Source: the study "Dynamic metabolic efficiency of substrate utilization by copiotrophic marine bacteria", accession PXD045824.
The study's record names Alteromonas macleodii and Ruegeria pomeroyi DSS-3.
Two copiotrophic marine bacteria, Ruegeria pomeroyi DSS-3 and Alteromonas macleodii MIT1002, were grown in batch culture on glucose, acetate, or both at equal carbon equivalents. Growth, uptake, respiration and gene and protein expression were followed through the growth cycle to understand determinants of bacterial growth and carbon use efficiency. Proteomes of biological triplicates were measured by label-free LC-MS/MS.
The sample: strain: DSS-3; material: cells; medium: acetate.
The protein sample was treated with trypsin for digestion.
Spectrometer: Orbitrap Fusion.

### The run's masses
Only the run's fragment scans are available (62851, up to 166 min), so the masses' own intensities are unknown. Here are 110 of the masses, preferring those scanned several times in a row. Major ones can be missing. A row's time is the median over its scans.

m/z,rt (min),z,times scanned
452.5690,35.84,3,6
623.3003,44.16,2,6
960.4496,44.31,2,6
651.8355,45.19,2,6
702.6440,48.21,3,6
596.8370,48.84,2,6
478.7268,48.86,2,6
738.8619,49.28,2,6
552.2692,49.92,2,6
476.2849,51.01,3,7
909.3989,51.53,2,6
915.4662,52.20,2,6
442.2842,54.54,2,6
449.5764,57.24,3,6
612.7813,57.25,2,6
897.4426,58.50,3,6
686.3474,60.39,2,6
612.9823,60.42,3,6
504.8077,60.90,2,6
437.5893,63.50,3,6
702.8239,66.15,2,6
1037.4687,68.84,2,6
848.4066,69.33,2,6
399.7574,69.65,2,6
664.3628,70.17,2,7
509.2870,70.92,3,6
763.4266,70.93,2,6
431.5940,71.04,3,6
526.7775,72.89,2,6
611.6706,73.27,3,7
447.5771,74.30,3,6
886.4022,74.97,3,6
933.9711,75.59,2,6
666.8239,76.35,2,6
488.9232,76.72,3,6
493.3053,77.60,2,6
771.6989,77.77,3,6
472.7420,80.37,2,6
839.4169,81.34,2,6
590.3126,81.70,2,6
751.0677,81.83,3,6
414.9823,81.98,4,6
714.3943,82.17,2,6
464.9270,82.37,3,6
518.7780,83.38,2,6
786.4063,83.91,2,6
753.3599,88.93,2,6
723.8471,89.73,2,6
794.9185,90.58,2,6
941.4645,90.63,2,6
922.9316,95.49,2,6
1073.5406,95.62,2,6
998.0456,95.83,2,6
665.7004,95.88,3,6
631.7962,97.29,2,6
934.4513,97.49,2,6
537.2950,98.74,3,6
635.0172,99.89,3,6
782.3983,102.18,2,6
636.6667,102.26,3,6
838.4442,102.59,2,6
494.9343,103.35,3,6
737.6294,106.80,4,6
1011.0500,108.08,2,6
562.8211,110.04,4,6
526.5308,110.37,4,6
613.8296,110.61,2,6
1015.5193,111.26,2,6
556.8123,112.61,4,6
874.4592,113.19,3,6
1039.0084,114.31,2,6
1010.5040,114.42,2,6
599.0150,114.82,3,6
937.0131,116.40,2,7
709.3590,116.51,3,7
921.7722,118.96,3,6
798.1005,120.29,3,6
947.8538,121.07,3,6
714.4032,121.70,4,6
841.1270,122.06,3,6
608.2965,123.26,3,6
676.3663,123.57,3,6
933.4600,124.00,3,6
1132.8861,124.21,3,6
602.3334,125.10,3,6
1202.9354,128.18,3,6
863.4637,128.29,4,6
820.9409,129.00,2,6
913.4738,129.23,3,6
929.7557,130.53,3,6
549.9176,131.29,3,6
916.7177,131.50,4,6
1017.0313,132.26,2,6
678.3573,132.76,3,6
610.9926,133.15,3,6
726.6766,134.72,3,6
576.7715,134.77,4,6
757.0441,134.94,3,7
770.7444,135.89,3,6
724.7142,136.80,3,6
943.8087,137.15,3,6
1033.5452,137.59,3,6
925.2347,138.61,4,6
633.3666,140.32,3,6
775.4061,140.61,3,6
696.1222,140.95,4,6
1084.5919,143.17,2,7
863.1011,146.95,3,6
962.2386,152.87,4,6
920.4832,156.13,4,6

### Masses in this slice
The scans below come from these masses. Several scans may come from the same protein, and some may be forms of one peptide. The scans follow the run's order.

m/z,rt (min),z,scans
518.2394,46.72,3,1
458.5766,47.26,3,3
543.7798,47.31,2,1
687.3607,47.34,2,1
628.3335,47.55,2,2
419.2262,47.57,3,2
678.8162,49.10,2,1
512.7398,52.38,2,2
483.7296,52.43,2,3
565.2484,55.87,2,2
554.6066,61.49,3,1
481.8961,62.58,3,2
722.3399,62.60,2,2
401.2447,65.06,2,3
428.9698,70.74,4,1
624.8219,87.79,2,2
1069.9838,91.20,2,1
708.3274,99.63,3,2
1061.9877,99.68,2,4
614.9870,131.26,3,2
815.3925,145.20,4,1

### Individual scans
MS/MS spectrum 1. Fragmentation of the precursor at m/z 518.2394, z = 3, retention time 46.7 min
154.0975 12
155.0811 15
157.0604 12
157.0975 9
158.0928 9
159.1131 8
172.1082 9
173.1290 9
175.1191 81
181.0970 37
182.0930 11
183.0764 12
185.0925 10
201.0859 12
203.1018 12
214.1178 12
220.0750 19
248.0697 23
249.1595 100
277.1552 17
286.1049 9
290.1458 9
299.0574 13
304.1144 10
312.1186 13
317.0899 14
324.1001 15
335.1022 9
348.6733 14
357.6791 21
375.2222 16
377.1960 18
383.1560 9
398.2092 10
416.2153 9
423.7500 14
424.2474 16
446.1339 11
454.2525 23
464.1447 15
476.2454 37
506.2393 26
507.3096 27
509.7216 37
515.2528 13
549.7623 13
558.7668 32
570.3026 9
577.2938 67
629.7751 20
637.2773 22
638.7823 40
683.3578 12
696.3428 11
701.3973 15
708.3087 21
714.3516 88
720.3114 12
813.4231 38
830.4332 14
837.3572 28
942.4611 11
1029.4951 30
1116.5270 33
ID: IYC[Carbamidomethyl]SSEVHTSVDR (very strong)
From: Decarboxylase, pyridoxal-dependent (SPO3687, Q5LM77)
Fragment matches: {"249.1595": "a2", "714.3516": "y6", "175.1191": "y1", "577.2938": "y5", "638.7823": "y11^2+", "813.4231": "y7", "476.2454": "y4", "1116.5270": "y10", "558.7668": "y10^2+", "1029.4951": "y9", "248.0697": "int. C[Carbamidomethyl]S", "357.6791": "y6^2+", "629.7751": "y11-H2O^2+", "220.0750": "int. C[Carbamidomethyl]S-CO", "277.1552": "b2", "464.1447": "int. C[Carbamidomethyl]SSE", "324.1001": "int. YC[Carbamidomethyl]", "317.0899": "int. C[Carbamidomethyl]SS-H2O", "348.6733": "y6-H2O^2+", "515.2528": "y9^2+", "549.7623": "y10-H2O^2+", "720.3114": "y12^2+", "942.4611": "y8", "696.3428": "y6-H2O", "398.2092": "y7-H2O^2+", "304.1144": "int. SSE", "286.1049": "int. SSE-H2O", "290.1458": "y2", "335.1022": "int. C[Carbamidomethyl]SS", "158.0928": "y1-NH3"}

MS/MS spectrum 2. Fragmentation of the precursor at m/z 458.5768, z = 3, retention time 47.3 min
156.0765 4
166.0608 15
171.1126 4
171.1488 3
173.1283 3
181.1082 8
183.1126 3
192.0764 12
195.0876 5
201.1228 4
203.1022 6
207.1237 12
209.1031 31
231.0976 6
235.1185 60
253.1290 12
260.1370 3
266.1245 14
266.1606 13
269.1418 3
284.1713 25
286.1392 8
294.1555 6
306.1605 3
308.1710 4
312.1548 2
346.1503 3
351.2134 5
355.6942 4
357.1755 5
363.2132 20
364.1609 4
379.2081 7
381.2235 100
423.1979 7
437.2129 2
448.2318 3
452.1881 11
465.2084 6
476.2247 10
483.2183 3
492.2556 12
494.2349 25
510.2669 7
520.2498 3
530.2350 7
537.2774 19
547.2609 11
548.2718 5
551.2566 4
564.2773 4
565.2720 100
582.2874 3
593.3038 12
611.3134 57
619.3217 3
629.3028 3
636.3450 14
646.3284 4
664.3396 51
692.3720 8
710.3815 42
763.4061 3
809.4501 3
ID: AHGIDAVVTEPHK (very strong)
From: NADH-ubiquinone oxidoreductase family protein (SPO0482, Q5LW61)
Fragment matches: {"565.2720": "b6", "381.2235": "y3", "235.1185": "int. PH", "611.3134": "y5", "664.3396": "b7", "710.3815": "y6", "209.1031": "b2", "284.1713": "y2", "494.2349": "b5", "363.2132": "y3-H2O", "537.2774": "a6", "266.1245": "b3", "636.3450": "a7", "266.1606": "y2-H2O", "207.1237": "int. PH-CO", "492.2556": "y4-H2O", "593.3038": "y5-H2O", "547.2609": "b6-H2O", "476.2247": "b5-H2O", "181.1082": "a2", "286.1392": "int. GID", "692.3720": "y6-H2O", "510.2669": "y4", "379.2081": "b4", "423.1979": "int. HGID", "465.2084": "int. TEPH", "231.0976": "int. TE", "203.1022": "int. TE-CO", "195.0876": "int. HG", "357.1755": "int. GIDA", "351.2134": "a4", "646.3284": "b7-H2O", "308.1710": "int. HGI", "355.6942": "y6^2+", "171.1126": "int. GI", "201.1228": "int. VT", "364.1609": "int. EPH", "183.1126": "int. VT-H2O", "173.1283": "int. VT-CO", "809.4501": "y7", "763.4061": "b8", "346.1503": "int. EPH-H2O", "306.1605": "y5^2+"}

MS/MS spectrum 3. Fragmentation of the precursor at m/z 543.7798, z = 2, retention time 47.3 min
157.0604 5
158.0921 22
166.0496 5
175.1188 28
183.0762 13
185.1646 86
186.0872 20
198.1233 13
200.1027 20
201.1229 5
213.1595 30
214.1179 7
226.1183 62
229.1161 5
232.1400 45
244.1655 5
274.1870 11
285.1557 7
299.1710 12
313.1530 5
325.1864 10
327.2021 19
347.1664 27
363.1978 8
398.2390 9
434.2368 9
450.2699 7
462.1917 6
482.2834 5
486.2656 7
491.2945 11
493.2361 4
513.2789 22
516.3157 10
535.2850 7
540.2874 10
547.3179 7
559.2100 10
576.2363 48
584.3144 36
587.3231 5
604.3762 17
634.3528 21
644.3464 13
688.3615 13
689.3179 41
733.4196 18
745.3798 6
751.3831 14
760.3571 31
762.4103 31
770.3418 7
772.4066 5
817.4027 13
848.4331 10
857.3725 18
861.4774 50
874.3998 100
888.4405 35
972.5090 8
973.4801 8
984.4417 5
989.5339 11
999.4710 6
ID: LVNAINDDGR (very strong)
From: Decarboxylase, pyridoxal-dependent (SPO3687, Q5LM77)
Fragment matches: {"874.3998": "y8", "185.1646": "a2", "576.2363": "y5", "232.1400": "y2", "689.3179": "y6", "760.3571": "y7", "213.1595": "b2", "175.1188": "y1", "347.1664": "y3", "158.0921": "y1-NH3", "186.0872": "int. NA", "327.2021": "b3", "857.3725": "y8-NH3", "299.1710": "int. NAI", "559.2100": "y5-NH3", "398.2390": "b4", "214.1179": "int. VN", "285.1557": "int. VNA", "462.1917": "y4"}
Probably mixed in: AQAEGDIEVR [z=2] - b2 200.1027, y2 274.1870, y4 516.3157, y6 688.3615, y7 817.4027, y8 888.4405

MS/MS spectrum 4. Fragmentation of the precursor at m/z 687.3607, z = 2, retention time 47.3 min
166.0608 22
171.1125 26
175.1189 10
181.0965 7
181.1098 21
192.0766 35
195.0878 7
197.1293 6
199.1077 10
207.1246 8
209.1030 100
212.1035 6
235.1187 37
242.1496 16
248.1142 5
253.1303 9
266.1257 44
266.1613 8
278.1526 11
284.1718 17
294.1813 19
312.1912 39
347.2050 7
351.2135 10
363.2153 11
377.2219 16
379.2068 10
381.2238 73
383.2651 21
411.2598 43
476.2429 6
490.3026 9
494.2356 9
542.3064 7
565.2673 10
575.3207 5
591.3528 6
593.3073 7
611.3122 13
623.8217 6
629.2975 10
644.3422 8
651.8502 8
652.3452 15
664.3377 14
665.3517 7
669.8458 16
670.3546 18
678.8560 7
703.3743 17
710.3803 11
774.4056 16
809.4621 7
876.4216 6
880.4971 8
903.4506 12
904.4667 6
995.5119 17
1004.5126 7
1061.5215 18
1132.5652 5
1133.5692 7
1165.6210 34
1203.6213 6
Same neutral mass as scan 2, at another charge and at about the same time. The peaks in common include that scan's b5, b6, b7, y2, y3, y5, y6 and y7.
ID: AHGIDAVVTEPHK (very strong)
From: NADH-ubiquinone oxidoreductase family protein (SPO0482, Q5LW61)
Fragment matches: {"209.1030": "b2", "381.2238": "y3", "266.1257": "b3", "235.1187": "int. PH", "1165.6210": "y11", "181.1098": "a2", "995.5119": "y9", "284.1718": "y2", "664.3377": "b7", "611.3122": "y5", "710.3803": "y6", "363.2153": "y3-H2O", "351.2135": "a4", "565.2673": "b6", "379.2068": "b4", "494.2356": "b5", "880.4971": "y8", "651.8502": "y12^2+", "266.1613": "y2-H2O", "207.1246": "int. PH-CO", "809.4621": "y7", "593.3073": "y5-H2O", "195.0878": "int. HG", "678.8560": "precursor-NH3^2+", "248.1142": "b3-H2O"}
Probably mixed in: VAAAGTEAGAVETAR [z=2] - b2 171.1125, y1 175.1189, b3 242.1496, y3 347.2050, y4 476.2429, y7 703.3743, y8 774.4056, y9 903.4506, y11 1061.5215, y12 1132.5652

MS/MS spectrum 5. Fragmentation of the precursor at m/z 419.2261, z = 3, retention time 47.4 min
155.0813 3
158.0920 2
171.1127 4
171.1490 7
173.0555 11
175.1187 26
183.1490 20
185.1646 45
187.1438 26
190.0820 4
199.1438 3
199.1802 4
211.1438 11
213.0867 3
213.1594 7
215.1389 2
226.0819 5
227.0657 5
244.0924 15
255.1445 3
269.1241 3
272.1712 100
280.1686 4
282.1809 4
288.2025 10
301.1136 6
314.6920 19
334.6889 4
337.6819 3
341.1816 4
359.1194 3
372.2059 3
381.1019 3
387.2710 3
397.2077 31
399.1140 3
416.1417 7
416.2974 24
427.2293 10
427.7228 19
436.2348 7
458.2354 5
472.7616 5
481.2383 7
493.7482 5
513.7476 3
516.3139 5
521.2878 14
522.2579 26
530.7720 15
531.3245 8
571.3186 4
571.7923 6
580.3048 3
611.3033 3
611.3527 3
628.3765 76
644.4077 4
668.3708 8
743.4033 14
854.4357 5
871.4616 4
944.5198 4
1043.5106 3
ID: LVGDQDPDKLR (very strong)
From: Peptidase, M20/M25/M40 family (SPO2597, Q5LQ96)
Fragment matches: {"628.3765": "y5", "185.1646": "a2", "175.1187": "y1", "522.2579": "y9^2+", "416.2974": "y3", "314.6920": "y5^2+", "427.7228": "y7-NH3^2+", "244.0924": "int. DQ", "743.4033": "y6", "173.0555": "int. GD", "288.2025": "y2", "427.2293": "y7-H2O^2+", "531.3245": "y4", "213.1594": "b2", "436.2348": "y7^2+", "416.1417": "int. GDQD", "571.7923": "y10^2+", "301.1136": "int. GDQ", "493.7482": "y8^2+", "854.4357": "y7-NH3", "871.4616": "y7", "341.1816": "int. PDK", "359.1194": "int. DQD", "213.0867": "int. DP", "611.3527": "y5-NH3", "1043.5106": "y9", "513.7476": "y9-NH3^2+", "372.2059": "y6^2+", "158.0920": "y1-NH3"}

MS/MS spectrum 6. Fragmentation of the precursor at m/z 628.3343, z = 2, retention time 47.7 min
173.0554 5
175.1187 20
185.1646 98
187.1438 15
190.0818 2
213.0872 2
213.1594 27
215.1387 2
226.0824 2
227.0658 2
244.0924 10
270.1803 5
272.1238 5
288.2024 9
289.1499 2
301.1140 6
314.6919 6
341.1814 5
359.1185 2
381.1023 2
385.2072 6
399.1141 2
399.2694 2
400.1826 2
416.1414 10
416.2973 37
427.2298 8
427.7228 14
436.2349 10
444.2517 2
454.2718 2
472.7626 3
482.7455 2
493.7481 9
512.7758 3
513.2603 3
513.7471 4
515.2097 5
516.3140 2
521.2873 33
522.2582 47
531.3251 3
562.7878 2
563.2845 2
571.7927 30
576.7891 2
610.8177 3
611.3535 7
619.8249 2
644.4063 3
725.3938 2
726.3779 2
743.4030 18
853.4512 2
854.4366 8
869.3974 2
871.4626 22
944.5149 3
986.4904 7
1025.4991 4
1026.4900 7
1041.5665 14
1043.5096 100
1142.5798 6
Same neutral mass as scan 5, in a different charge state and at about the same time. Recurring here: that scan's y5^2+, y6, y7, y7^2+, y8^2+, y9, y9^2+ and y10^2+.
ID: LVGDQDPDKLR (very strong)
From: Peptidase, M20/M25/M40 family (SPO2597, Q5LQ96)
Fragment matches: {"1043.5096": "y9", "185.1646": "a2", "522.2582": "y9^2+", "416.2973": "y3", "571.7927": "y10^2+", "213.1594": "b2", "871.4626": "y7", "175.1187": "y1", "743.4030": "y6", "427.7228": "y7-NH3^2+", "416.1414": "int. GDQD", "436.2349": "y7^2+", "244.0924": "int. DQ", "288.2024": "y2", "493.7481": "y8^2+", "854.4366": "y7-NH3", "427.2298": "y7-H2O^2+", "1026.4900": "y9-NH3", "986.4904": "y8", "611.3535": "y5-NH3", "301.1140": "int. GDQ", "1142.5798": "y10", "314.6919": "y5^2+", "385.2072": "b4", "341.1814": "int. PDK", "270.1803": "b3", "173.0554": "int. GD", "272.1238": "int. VGD", "1025.4991": "y9-H2O", "513.7471": "y9-NH3^2+", "531.3251": "y4", "359.1185": "int. DQD", "853.4512": "y7-H2O", "619.8249": "precursor-NH3^2+", "400.1826": "int. VGDQ", "726.3779": "y6-NH3", "213.0872": "int. DP", "725.3938": "y6-H2O", "563.2845": "y10-NH3^2+", "562.7878": "y10-H2O^2+", "399.2694": "y3-NH3"}

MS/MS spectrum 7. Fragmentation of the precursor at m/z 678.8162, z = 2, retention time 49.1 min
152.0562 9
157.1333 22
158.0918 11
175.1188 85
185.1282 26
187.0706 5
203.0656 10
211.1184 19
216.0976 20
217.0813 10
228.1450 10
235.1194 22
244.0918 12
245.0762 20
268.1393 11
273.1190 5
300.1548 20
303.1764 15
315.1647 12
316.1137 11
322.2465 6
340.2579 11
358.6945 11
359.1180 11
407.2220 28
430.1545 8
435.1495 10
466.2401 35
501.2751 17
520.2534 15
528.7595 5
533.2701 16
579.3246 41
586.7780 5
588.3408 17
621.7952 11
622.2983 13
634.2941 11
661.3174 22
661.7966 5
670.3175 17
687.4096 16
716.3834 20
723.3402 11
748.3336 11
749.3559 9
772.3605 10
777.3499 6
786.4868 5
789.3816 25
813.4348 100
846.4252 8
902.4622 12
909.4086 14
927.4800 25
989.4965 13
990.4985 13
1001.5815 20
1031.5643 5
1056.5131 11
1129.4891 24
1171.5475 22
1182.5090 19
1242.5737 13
ID: ARGYGENFATDR (strong)
From: NADH-ubiquinone oxidoreductase family protein (SPO0482, Q5LW61)
Fragment matches: {"175.1188": "y1", "1129.4891": "y10", "211.1184": "b2-NH3", "1182.5090": "b11", "909.4086": "y8", "723.3402": "y6", "748.3336": "b7", "158.0918": "y1-NH3", "634.2941": "b6", "268.1393": "b3-NH3", "228.1450": "b2", "273.1190": "y2-NH3"}
Probably mixed in: IADENPHLYQR [z=2] - b2 185.1282, b3 300.1548, y2 303.1764, y3 466.2401, y4 579.3246, y5 716.3834, b7 777.3499, y6 813.4348, y7 927.4800, y8 1056.5131, y9 1171.5475

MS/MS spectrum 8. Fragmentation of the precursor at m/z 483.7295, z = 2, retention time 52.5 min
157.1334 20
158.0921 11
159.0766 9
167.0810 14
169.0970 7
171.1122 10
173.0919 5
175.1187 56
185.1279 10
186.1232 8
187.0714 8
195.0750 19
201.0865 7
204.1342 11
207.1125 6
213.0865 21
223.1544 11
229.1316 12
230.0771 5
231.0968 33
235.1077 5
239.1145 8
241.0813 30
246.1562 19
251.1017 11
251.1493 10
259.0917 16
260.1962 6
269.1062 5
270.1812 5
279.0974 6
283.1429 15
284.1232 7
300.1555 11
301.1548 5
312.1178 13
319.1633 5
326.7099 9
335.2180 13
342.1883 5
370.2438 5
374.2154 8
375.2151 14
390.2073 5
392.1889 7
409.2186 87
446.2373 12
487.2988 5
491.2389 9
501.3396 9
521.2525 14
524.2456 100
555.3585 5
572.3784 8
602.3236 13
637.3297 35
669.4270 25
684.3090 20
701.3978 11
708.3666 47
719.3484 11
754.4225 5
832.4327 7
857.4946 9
ID: EEALDYAR (very strong)
From: NADH-ubiquinone oxidoreductase family protein (SPO0482, Q5LW61)
Fragment matches: {"524.2456": "y4", "409.2186": "y3", "175.1187": "y1", "708.3666": "y6", "637.3297": "y5", "231.0968": "a2", "241.0813": "b2-H2O", "157.1334": "int. AL-CO", "246.1562": "y2", "259.0917": "b2", "312.1178": "b3-H2O", "229.1316": "y2-NH3", "158.0921": "y1-NH3", "300.1555": "int. ALD", "251.1017": "int. DY-CO", "185.1279": "int. AL", "392.1889": "y3-NH3", "201.0865": "int. EA", "279.0974": "int. DY", "207.1125": "int. YA-CO", "235.1077": "int. YA", "173.0919": "int. EA-CO"}

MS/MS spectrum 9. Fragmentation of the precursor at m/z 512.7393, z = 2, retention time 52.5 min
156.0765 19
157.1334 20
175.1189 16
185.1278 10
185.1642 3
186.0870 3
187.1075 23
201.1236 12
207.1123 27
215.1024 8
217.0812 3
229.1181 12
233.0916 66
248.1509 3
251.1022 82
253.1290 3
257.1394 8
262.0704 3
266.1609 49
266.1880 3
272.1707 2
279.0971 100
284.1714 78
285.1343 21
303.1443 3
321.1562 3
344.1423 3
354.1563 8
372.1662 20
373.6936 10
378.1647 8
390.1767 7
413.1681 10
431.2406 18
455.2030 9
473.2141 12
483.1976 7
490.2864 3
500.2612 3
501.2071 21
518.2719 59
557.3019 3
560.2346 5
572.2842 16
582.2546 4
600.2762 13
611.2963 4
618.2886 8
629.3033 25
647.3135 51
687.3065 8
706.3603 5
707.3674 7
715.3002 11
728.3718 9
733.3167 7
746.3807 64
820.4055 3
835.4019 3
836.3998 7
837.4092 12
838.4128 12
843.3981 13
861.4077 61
ID: YDVESFHK (very strong)
From: Peptidase, M20/M25/M40 family (SPO2597, Q5LQ96)
Fragment matches: {"279.0971": "b2", "251.1022": "a2", "284.1714": "y2", "746.3807": "y6", "861.4077": "y7", "518.2719": "y4", "647.3135": "y5", "266.1609": "y2-H2O", "629.3033": "y5-H2O", "187.1075": "int. DV-CO", "501.2071": "int. ESFH", "285.1343": "int. FH", "372.1662": "int. SFH", "431.2406": "y3", "843.3981": "y7-H2O", "229.1181": "int. VE", "201.1236": "int. VE-CO", "373.6936": "y6^2+", "728.3718": "y6-H2O", "215.1024": "int. DV", "257.1394": "int. FH-CO", "354.1563": "int. SFH-H2O", "378.1647": "b3", "344.1423": "int. DVE", "217.0812": "int. ES", "500.2612": "y4-H2O"}

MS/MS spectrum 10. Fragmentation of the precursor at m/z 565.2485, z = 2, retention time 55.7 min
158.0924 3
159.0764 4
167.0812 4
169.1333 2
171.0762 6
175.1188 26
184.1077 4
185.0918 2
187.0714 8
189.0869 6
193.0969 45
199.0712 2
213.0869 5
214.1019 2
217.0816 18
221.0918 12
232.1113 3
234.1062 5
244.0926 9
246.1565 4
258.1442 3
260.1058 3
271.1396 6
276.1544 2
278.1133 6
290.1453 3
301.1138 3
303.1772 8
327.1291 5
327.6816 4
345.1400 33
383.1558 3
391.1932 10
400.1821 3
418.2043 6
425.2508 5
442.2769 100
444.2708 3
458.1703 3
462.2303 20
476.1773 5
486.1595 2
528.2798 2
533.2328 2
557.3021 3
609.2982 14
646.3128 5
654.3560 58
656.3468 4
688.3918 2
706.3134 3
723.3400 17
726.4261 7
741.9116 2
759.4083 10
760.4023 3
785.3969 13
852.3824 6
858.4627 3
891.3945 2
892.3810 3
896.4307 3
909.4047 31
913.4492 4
Against scan 7, this peptide measures about 227.14 Da lighter. The peaks in common include that scan's y1, y6 and y8.
ID: GYGENFATDR (very strong)
From: NADH-ubiquinone oxidoreductase family protein (SPO0482, Q5LW61)
Fragment matches: {"193.0969": "a2", "909.4047": "y8", "175.1188": "y1", "462.2303": "y4", "723.3400": "y6", "609.2982": "y5", "221.0918": "b2", "391.1932": "y3", "278.1133": "b3", "852.3824": "y7", "706.3134": "y6-NH3", "158.0924": "y1-NH3", "301.1138": "int. GEN", "892.3810": "y8-NH3", "290.1453": "y2", "260.1058": "b3-H2O", "891.3945": "y8-H2O"}

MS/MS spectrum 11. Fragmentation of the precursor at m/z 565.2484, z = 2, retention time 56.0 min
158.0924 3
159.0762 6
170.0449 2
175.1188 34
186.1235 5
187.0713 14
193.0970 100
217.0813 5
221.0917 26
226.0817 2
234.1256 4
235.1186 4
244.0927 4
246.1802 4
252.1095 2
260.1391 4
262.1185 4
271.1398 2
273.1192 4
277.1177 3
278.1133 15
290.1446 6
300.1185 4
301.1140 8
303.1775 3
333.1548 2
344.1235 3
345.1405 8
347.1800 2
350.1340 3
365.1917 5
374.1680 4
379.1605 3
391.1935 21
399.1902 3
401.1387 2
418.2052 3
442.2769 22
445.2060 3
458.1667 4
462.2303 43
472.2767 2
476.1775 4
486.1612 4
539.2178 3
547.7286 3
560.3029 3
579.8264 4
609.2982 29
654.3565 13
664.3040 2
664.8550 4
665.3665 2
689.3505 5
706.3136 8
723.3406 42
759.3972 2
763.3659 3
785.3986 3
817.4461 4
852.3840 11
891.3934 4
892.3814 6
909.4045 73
The same precursor as scan 10 and at about the same time. The peaks in common include that scan's y1, y2, y3, y4, y5, y6, y7 and y8.
ID: GYGENFATDR (very strong)
From: NADH-ubiquinone oxidoreductase family protein (SPO0482, Q5LW61)
Fragment matches: {"193.0970": "a2", "909.4045": "y8", "462.2303": "y4", "723.3406": "y6", "175.1188": "y1", "609.2982": "y5", "221.0917": "b2", "391.1935": "y3", "278.1133": "b3", "187.0713": "int. GE", "852.3840": "y7", "706.3136": "y6-NH3", "301.1140": "int. GEN", "159.0762": "int. GE-CO", "892.3814": "y8-NH3", "290.1446": "y2", "217.0813": "int. TD", "273.1192": "y2-NH3", "244.0927": "int. EN", "891.3934": "y8-H2O", "374.1680": "y3-NH3", "234.1256": "int. NF-CO", "262.1185": "int. NF", "158.0924": "y1-NH3", "350.1340": "int. YGE", "445.2060": "y4-NH3", "333.1548": "int. NFA", "226.0817": "int. EN-H2O"}

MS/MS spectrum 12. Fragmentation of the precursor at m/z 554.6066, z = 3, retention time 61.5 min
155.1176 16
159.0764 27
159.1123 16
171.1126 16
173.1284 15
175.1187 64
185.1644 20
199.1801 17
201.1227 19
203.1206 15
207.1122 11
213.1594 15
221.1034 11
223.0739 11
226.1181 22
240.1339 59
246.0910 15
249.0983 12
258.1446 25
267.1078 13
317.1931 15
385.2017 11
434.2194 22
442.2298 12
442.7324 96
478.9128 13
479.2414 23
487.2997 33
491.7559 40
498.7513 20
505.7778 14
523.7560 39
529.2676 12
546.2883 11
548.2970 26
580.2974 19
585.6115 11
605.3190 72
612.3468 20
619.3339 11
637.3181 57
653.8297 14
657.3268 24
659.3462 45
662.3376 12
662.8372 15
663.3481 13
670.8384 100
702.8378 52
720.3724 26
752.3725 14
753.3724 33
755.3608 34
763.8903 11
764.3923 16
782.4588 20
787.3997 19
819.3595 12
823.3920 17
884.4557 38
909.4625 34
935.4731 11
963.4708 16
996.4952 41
ID: ASVMNIARPEM[Oxidation]EAAR (very strong)
From: Peptidase, M20/M25/M40 family (SPO2597, Q5LQ96)
Fragment matches: {"670.8384": "y12-CH4SO^2+", "605.3190": "y11-CH4SO^2+", "175.1187": "y1", "240.1339": "b3-H2O", "637.3181": "y11^2+", "702.8378": "y12^2+", "491.7559": "y9-CH4SO^2+", "523.7560": "y9^2+", "159.0764": "b2", "548.2970": "y10-CH4SO^2+", "720.3724": "y13-CH4SO^2+", "258.1446": "b3", "580.2974": "y10^2+", "317.1931": "y3", "752.3725": "y13^2+", "819.3595": "y7"}

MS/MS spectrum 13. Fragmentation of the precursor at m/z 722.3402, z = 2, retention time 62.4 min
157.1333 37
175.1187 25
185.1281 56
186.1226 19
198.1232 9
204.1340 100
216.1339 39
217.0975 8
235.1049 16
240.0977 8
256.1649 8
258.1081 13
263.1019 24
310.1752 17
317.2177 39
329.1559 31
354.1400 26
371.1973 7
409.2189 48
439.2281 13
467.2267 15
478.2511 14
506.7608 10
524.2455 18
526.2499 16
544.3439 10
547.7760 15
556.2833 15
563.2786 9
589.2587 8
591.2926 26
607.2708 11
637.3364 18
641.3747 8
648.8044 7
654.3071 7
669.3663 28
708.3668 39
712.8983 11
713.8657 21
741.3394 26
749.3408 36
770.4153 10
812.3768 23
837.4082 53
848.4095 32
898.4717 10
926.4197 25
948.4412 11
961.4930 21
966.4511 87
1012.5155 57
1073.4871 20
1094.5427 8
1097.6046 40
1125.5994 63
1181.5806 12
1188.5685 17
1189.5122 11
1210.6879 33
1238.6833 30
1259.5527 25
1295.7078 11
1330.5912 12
Relative to scan 8, the neutral mass is about 477.22 Da heavier. Shared peaks include scan 8's y1, y3, y4 and y6.
ID: FDSKEEALDYAR (very strong)
From: NADH-ubiquinone oxidoreductase family protein (SPO0482, Q5LW61)
Fragment matches: {"966.4511": "y8", "837.4082": "y7", "409.2189": "y3", "708.3668": "y6", "591.2926": "y10^2+", "175.1187": "y1", "263.1019": "b2", "524.2455": "y4", "235.1049": "a2", "547.7760": "y9^2+", "1181.5806": "y10", "607.2708": "b5", "948.4412": "y8-H2O", "589.2587": "b5-H2O", "1094.5427": "y9", "648.8044": "y11^2+"}
Probably mixed in: RGDQVITQGGLIGK [z=2] - y2 204.1340, y3 317.2177, b3 329.1559, y6 544.3439, b5 556.2833, b6 669.3663, b7 770.4153, b8 898.4717, b10 1012.5155, b11 1125.5994, b12 1238.6833, b13 1295.7078

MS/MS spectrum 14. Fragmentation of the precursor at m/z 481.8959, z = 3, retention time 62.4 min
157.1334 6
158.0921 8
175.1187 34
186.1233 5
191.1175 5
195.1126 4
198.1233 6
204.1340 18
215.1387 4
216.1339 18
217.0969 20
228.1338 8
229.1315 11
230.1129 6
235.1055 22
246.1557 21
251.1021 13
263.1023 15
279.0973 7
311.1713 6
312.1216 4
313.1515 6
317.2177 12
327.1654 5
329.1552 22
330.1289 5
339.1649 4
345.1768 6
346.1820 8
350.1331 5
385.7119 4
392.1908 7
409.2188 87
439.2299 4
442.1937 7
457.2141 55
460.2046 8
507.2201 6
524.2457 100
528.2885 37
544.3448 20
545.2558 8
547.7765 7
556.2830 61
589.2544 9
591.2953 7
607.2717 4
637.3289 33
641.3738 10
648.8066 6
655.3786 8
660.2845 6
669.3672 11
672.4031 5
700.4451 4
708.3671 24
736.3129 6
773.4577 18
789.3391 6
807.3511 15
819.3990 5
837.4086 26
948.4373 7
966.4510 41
The same neutral mass as scan 13, in a different charge state and at about the same time. Shared peaks include that scan's y3, y4, y6, y7, y8, y9^2+, y10^2+ and y11^2+.
ID: FDSKEEALDYAR (very strong)
From: NADH-ubiquinone oxidoreductase family protein (SPO0482, Q5LW61)
Fragment matches: {"524.2457": "y4", "409.2188": "y3", "966.4510": "y8", "175.1187": "y1", "637.3289": "y5", "837.4086": "y7", "708.3671": "y6", "235.1055": "a2", "246.1557": "y2", "216.1339": "int. SK", "807.3511": "b7", "263.1023": "b2", "251.1021": "int. DY-CO", "229.1315": "y2-NH3", "158.0921": "y1-NH3", "460.2046": "int. DSKE", "591.2953": "y10^2+", "279.0973": "int. DY", "948.4373": "y8-H2O", "547.7765": "y9^2+", "392.1908": "y3-NH3", "736.3129": "b6", "198.1233": "int. SK-H2O", "345.1768": "int. SKE", "789.3391": "b7-H2O", "507.2201": "y4-NH3", "648.8066": "y11^2+", "327.1654": "int. SKE-H2O", "819.3990": "y7-H2O", "330.1289": "int. EEA", "350.1331": "b3", "607.2717": "b5"}
Probably mixed in: RGDQVITQGGLIGK [z=3] - y2 204.1340, y3 317.2177, b3 329.1552, b4 457.2141, y6 544.3448, b5 556.2830, b6 669.3672, y7 672.4031

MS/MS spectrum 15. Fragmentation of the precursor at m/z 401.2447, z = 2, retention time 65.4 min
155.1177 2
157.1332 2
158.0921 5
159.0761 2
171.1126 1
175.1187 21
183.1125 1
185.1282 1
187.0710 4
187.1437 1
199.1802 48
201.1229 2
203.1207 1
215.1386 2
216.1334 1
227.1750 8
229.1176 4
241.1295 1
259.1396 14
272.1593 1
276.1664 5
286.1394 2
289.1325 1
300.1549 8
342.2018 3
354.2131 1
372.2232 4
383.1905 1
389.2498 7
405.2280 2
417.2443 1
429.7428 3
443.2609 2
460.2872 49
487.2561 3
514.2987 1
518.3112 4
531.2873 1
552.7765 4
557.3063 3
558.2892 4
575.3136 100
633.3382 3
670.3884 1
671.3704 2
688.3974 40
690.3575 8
ID: ILDALTR (very strong)
From: Peptidase, M20/M25/M40 family (SPO2597, Q5LQ96)
Fragment matches: {"575.3136": "y5", "460.2872": "y4", "199.1802": "a2", "688.3974": "y6", "175.1187": "y1", "259.1396": "y2-NH3", "227.1750": "b2", "300.1549": "int. LDA", "389.2498": "y3", "276.1664": "y2", "158.0921": "y1-NH3", "558.2892": "y5-NH3", "372.2232": "y3-NH3", "229.1176": "int. LD", "187.0710": "int. DA", "557.3063": "y5-H2O", "342.2018": "b3", "201.1229": "int. LD-CO", "215.1386": "int. LT", "159.0761": "int. DA-CO", "671.3704": "y6-NH3", "443.2609": "y4-NH3", "157.1332": "int. AL-CO", "670.3884": "y6-H2O", "185.1282": "int. AL", "187.1437": "int. LT-CO"}

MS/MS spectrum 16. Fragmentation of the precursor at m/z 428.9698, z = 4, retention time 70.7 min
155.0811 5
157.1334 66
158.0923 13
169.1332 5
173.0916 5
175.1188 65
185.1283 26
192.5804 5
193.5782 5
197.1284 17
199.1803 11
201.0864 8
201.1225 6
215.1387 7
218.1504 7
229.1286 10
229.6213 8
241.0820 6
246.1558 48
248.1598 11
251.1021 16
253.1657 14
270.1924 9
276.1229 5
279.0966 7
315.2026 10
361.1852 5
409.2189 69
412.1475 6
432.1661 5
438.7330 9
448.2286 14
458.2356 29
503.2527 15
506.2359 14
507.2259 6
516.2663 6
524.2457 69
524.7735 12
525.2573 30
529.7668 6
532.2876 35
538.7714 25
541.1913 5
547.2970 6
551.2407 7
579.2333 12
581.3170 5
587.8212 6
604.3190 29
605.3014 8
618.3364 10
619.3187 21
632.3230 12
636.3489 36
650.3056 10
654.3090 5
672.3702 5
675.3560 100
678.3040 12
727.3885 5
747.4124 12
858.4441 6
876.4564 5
Against scan 14, this peptide measures about 269.18 Da heavier. Recurring here: scan 14's y1, y2, y3 and y4. Moved by the same mass: that scan's b2 to 532.2876 (b4 here), b3 to 619.3187 (b5 here), b5 to 876.4564 (b7 here).
ID: LRFDSKEEALDYAR (very strong)
From: NADH-ubiquinone oxidoreductase family protein (SPO0482, Q5LW61)
Fragment matches: {"409.2189": "y3", "524.2457": "y4", "157.1334": "int. AL-CO", "175.1188": "y1", "246.1558": "y2", "532.2876": "b4", "185.1283": "int. AL", "538.7714": "b9^2+", "619.3187": "b5", "251.1021": "int. DY-CO", "503.2527": "b8^2+", "506.2359": "y4-H2O", "253.1657": "b2-NH3", "158.0923": "y1-NH3", "747.4124": "b6", "229.1286": "y2-NH3", "438.7330": "b7^2+", "270.1924": "b2", "201.0864": "int. EA", "279.0966": "int. DY", "529.7668": "b9-H2O^2+", "858.4441": "b7-H2O", "173.0916": "int. EA-CO", "876.4564": "b7"}

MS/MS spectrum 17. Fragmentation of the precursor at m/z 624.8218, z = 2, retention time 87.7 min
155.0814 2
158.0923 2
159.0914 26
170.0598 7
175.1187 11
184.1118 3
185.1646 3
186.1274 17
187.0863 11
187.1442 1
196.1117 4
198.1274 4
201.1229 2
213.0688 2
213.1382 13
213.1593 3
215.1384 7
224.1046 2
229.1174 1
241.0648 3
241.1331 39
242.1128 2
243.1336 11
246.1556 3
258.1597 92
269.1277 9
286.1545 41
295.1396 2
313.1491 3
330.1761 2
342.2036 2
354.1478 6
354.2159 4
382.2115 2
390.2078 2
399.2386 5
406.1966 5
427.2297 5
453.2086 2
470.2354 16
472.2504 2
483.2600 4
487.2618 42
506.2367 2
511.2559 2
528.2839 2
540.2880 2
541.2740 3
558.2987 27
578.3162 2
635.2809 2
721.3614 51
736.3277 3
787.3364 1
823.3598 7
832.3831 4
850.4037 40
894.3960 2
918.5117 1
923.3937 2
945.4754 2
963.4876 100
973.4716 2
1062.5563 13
ID: WVLEYAPGSAR (very strong)
From: NADH-ubiquinone oxidoreductase family protein (SPO0482, Q5LW61)
Fragment matches: {"963.4876": "y9", "258.1597": "a2", "721.3614": "y7", "487.2618": "y5", "286.1545": "b2", "850.4037": "y8", "558.2987": "y6", "159.0914": "imm(W)", "470.2354": "y5-NH3", "1062.5563": "y10", "243.1336": "int. LE", "175.1187": "y1", "215.1384": "int. LE-CO", "399.2386": "b3", "406.1966": "int. LEY", "313.1491": "int. APGS", "246.1556": "y2", "541.2740": "y6-NH3", "213.1593": "int. VL", "185.1646": "int. VL-CO", "390.2078": "y4", "242.1128": "int. PGS", "342.2036": "int. VLE", "528.2839": "b4", "945.4754": "y9-H2O", "540.2880": "y6-H2O", "158.0923": "y1-NH3", "155.0814": "int. PG", "224.1046": "int. PGS-H2O"}

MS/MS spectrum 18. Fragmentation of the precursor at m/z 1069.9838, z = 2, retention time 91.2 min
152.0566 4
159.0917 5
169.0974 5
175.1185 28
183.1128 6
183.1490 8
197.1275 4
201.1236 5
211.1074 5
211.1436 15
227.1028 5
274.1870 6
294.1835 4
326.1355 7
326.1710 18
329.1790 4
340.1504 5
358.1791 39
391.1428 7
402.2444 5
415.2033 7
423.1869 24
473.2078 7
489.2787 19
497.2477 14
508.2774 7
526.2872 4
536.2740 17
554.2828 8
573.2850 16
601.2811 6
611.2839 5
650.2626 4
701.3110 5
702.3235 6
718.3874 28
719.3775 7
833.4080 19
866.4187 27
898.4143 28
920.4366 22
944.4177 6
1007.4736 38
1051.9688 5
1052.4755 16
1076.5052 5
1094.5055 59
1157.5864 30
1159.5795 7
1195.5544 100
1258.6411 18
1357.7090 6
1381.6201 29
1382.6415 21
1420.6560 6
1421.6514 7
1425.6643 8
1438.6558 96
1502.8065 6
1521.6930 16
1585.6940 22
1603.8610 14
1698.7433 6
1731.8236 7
ID: EVDPLM[Oxidation]GWTSSSDTQSQVR (very strong)
From: NADH-ubiquinone oxidoreductase family protein (SPO0482, Q5LW61)
Fragment matches: {"1195.5544": "y11", "1438.6558": "y13", "1094.5055": "y10", "358.1791": "int. PLM[Oxidation]", "1007.4736": "y9", "1381.6201": "y12", "718.3874": "y6", "175.1185": "y1", "898.4143": "y16^2+", "866.4187": "y16-CH4SO^2+", "423.1869": "b4-H2O", "1585.6940": "y14", "920.4366": "y8", "489.2787": "y4", "833.4080": "y7", "326.1710": "int. DPL", "536.2740": "b5-H2O", "1521.6930": "y14-CH4SO", "211.1436": "int. PL", "183.1490": "int. PL-CO", "554.2828": "b5", "473.2078": "int. DPLM[Oxidation]", "391.1428": "int. M[Oxidation]GW", "415.2033": "int. PLM[Oxidation]G", "1731.8236": "y16-CH4SO", "1421.6514": "y13-H2O 13C", "326.1355": "b3-H2O", "944.4177": "b8", "601.2811": "int. PLM[Oxidation]GW", "274.1870": "y2", "702.3235": "int. PLM[Oxidation]GWT", "1420.6560": "y13-H2O", "159.0917": "imm(W)", "1076.5052": "y10-H2O", "402.2444": "y3", "201.1236": "a2", "211.1074": "b2-H2O", "701.3110": "b6", "526.2872": "a5"}

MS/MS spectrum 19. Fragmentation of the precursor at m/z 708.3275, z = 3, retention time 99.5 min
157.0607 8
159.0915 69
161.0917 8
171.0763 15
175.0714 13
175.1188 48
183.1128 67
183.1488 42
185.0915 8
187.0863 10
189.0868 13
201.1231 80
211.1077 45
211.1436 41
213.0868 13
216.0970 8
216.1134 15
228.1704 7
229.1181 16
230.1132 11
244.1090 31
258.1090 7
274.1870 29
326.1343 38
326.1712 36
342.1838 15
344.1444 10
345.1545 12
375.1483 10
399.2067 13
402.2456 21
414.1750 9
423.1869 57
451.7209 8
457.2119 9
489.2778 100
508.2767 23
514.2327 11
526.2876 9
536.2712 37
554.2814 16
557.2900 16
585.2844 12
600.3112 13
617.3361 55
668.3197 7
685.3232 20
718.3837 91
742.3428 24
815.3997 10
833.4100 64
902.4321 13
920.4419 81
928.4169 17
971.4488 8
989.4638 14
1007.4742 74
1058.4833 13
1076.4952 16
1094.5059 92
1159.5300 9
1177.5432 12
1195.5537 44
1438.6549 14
Against scan 18, the neutral mass is about 15.99 Da lighter. Shared peaks include that scan's y4, y6, y7, y8, y9, y10, y11 and y13. Shifted by that mass: that scan's b6 to 685.3232, b8 to 928.4169.
ID: EVDPLMGWTSSSDTQSQVR (very strong)
From: NADH-ubiquinone oxidoreductase family protein (SPO0482, Q5LW61)
Fragment matches: {"489.2778": "y4", "1094.5059": "y10", "718.3837": "y6", "920.4419": "y8", "201.1231": "a2", "1007.4742": "y9", "159.0915": "imm(W)", "833.4100": "y7", "423.1869": "b4-H2O", "617.3361": "y5", "175.1188": "y1", "211.1077": "b2-H2O", "1195.5537": "y11", "183.1488": "int. PL-CO", "211.1436": "int. PL", "326.1343": "b3-H2O", "536.2712": "b5-H2O", "326.1712": "int. DPL", "244.1090": "int. GW", "274.1870": "y2", "742.3428": "b7", "402.2456": "y3", "685.3232": "b6", "928.4169": "b8", "229.1181": "b2", "1076.4952": "y10-H2O", "554.2814": "b5", "342.1838": "int. PLM", "171.0763": "int. TS-H2O", "216.1134": "int. GW-CO", "1438.6549": "y13", "989.4638": "y9-H2O", "213.0868": "int. DP", "902.4321": "y8-H2O", "175.0714": "int. SS", "189.0868": "int. TS", "600.3112": "y5-NH3", "399.2067": "int. PLMG", "1177.5432": "y11-H2O", "585.2844": "int. PLMGW", "345.1545": "int. GWT", "230.1132": "int. TQ", "344.1444": "b3", "375.1483": "int. MGW", "815.3997": "y7-H2O", "457.2119": "int. DPLM", "526.2876": "a5", "451.7209": "y8-H2O^2+", "185.0915": "int. DP-CO", "161.0917": "int. TS-CO", "216.0970": "int. QS", "157.0607": "int. SS-H2O"}

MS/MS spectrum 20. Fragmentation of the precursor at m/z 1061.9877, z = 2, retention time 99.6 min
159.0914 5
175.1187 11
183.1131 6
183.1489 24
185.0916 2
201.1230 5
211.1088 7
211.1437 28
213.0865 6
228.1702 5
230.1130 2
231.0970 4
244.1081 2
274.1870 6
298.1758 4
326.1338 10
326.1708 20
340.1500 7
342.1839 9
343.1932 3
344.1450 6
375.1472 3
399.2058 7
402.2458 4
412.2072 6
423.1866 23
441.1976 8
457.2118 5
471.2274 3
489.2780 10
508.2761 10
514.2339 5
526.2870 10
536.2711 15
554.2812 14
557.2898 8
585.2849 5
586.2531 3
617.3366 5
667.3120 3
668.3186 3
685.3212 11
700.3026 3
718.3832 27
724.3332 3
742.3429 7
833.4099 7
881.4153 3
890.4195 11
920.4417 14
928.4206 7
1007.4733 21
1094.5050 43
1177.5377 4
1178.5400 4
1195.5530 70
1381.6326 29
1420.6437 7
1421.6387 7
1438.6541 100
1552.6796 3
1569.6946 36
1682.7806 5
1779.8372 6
The same neutral mass as scan 19, at another charge and at about the same time. Shared peaks include that scan's y5, y6, y7, y8, y9, y10, y11 and y13.
ID: EVDPLMGWTSSSDTQSQVR (very strong)
From: NADH-ubiquinone oxidoreductase family protein (SPO0482, Q5LW61)
Fragment matches: {"1438.6541": "y13", "1195.5530": "y11", "1094.5050": "y10", "1569.6946": "y14", "1381.6326": "y12", "211.1437": "int. PL", "718.3832": "y6", "183.1489": "int. PL-CO", "423.1866": "b4-H2O", "1007.4733": "y9", "326.1708": "int. DPL", "536.2711": "b5-H2O", "554.2812": "b5", "920.4417": "y8", "890.4195": "y16^2+", "175.1187": "y1", "685.3212": "b6", "489.2780": "y4", "326.1338": "b3-H2O", "526.2870": "a5", "342.1839": "int. PLM", "441.1976": "b4", "1421.6387": "y13-NH3", "833.4099": "y7", "742.3429": "b7", "1420.6437": "y13-H2O", "928.4206": "b8", "399.2058": "int. PLMG", "211.1088": "b2-H2O", "344.1450": "b3", "213.0865": "int. DP", "274.1870": "y2", "1779.8372": "y16", "617.3366": "y5", "201.1230": "a2", "585.2849": "int. PLMGW", "457.2118": "int. DPLM", "1682.7806": "y15", "159.0914": "imm(W)", "402.2458": "y3", "1178.5400": "y11-H2O 13C", "1177.5377": "y11-H2O", "881.4153": "y16-H2O^2+", "375.1472": "int. MGW", "724.3332": "b7-H2O", "1552.6796": "y14-NH3", "667.3120": "b6-H2O", "230.1130": "int. TQ", "185.0916": "int. DP-CO", "244.1081": "int. GW"}

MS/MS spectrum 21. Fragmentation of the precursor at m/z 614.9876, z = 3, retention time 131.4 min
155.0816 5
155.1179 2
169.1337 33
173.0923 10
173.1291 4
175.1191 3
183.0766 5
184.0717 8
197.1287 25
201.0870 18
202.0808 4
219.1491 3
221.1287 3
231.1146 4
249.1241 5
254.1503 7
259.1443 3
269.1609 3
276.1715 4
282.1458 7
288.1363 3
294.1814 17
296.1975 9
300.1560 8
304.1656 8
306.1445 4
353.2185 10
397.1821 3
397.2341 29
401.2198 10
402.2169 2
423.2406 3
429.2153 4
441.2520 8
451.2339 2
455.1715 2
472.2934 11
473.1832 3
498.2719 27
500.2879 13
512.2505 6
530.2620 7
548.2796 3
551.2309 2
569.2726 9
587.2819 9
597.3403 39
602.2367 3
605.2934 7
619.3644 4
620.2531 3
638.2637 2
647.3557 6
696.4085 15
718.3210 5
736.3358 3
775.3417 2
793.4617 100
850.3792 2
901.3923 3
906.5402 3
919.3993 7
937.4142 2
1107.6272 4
ID: EAVFTGMGGSIPVVGFFK (very strong)
From: Peptidase, M20/M25/M40 family (SPO2597, Q5LQ96)
Fragment matches: {"793.4617": "y7", "597.3403": "y5", "169.1337": "int. PV-CO", "397.2341": "y7^2+", "498.2719": "y4", "197.1287": "int. PV", "201.0870": "b2", "294.1814": "y2", "696.4085": "y6", "500.2879": "int. PVVGF", "353.2185": "int. PVVG", "173.0923": "a2", "587.2819": "b6-H2O", "296.1975": "int. PVV", "304.1656": "int. VGF", "184.0717": "int. GGS-H2O", "300.1560": "b3", "441.2520": "y3", "605.2934": "b6", "530.2620": "b5-H2O", "282.1458": "b3-H2O", "919.3993": "b10-H2O", "647.3557": "int. PVVGFF", "183.0766": "b2-H2O", "718.3210": "b7-H2O", "249.1241": "int. FT", "276.1715": "y2-H2O", "231.1146": "int. FT-H2O", "1107.6272": "y11", "306.1445": "int. FTG", "429.2153": "b4-H2O", "202.0808": "int. GGS", "736.3358": "b7", "288.1363": "int. FTG-H2O", "906.5402": "y8", "423.2406": "y3-H2O", "221.1287": "y3^2+", "937.4142": "b10", "850.3792": "b9", "775.3417": "b8-H2O", "451.2339": "int. VGFF"}

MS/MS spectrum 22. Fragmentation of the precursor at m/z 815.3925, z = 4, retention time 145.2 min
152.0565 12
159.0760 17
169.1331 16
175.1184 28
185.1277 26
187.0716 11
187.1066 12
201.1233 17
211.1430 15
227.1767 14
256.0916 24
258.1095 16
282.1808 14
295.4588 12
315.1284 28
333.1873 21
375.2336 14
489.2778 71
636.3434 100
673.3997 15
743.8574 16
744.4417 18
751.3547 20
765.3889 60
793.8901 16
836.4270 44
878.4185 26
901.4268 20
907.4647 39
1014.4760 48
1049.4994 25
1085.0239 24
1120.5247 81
ID: no reliable match
A peptide near this m/z would explain some peaks: AGADVVLNSFTDRDEDHALAAALAAEFGVSAR [z=4] - y1 175.1184, b4 315.1284, y3 333.1873, y5 489.2778, y6 636.3434, y7 765.3889, y8 836.4270, y9 907.4647

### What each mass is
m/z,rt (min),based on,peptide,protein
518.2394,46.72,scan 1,IYC[Carbamidomethyl]SSEVHTSVDR,"Decarboxylase, pyridoxal-dependent (Q5LM77)"
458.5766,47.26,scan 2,AHGIDAVVTEPHK,NADH-ubiquinone oxidoreductase family protein (Q5LW61)
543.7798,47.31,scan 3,LVNAINDDGR,"Decarboxylase, pyridoxal-dependent (Q5LM77)"
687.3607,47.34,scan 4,AHGIDAVVTEPHK,NADH-ubiquinone oxidoreductase family protein (Q5LW61)
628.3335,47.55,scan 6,LVGDQDPDKLR,"Peptidase, M20/M25/M40 family (Q5LQ96)"
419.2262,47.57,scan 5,LVGDQDPDKLR,"Peptidase, M20/M25/M40 family (Q5LQ96)"
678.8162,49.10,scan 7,ARGYGENFATDR,NADH-ubiquinone oxidoreductase family protein (Q5LW61)
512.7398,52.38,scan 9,YDVESFHK,"Peptidase, M20/M25/M40 family (Q5LQ96)"
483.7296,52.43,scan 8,EEALDYAR,NADH-ubiquinone oxidoreductase family protein (Q5LW61)
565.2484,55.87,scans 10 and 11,GYGENFATDR,NADH-ubiquinone oxidoreductase family protein (Q5LW61)
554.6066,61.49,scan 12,ASVMNIARPEM[Oxidation]EAAR,"Peptidase, M20/M25/M40 family (Q5LQ96)"
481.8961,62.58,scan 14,FDSKEEALDYAR,NADH-ubiquinone oxidoreductase family protein (Q5LW61)
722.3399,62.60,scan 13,FDSKEEALDYAR,NADH-ubiquinone oxidoreductase family protein (Q5LW61)
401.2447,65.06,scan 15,ILDALTR,"Peptidase, M20/M25/M40 family (Q5LQ96)"
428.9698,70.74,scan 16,LRFDSKEEALDYAR,NADH-ubiquinone oxidoreductase family protein (Q5LW61)
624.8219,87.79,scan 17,WVLEYAPGSAR,NADH-ubiquinone oxidoreductase family protein (Q5LW61)
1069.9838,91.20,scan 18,EVDPLM[Oxidation]GWTSSSDTQSQVR,NADH-ubiquinone oxidoreductase family protein (Q5LW61)
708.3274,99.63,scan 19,EVDPLMGWTSSSDTQSQVR,NADH-ubiquinone oxidoreductase family protein (Q5LW61)
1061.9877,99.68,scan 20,EVDPLMGWTSSSDTQSQVR,NADH-ubiquinone oxidoreductase family protein (Q5LW61)
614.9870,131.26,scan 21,EAVFTGMGGSIPVVGFFK,"Peptidase, M20/M25/M40 family (Q5LQ96)"
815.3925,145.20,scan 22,unknown,-

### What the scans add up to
- Scans 1 and 3: 2 peptides of Decarboxylase, pyridoxal-dependent (SPO3687, Q5LM77). These scans cover residues 173-185 and 417-426 of its 469 residues.
- Scans 2, 4, 7, 8, 10, 11, 13, 14, 16, 17, 18, 19 and 20: 8 peptides of NADH-ubiquinone oxidoreductase family protein (SPO0482, Q5LW61). These scans cover residues 23-79 and 86-97 of its 103 residues.
- Scans 5, 6, 9, 12, 15 and 21: 5 peptides of Peptidase, M20/M25/M40 family (SPO2597, Q5LQ96). These scans cover residues 336-346, 374-388, 398-415, 441-448 and 456-462 of its 462 residues.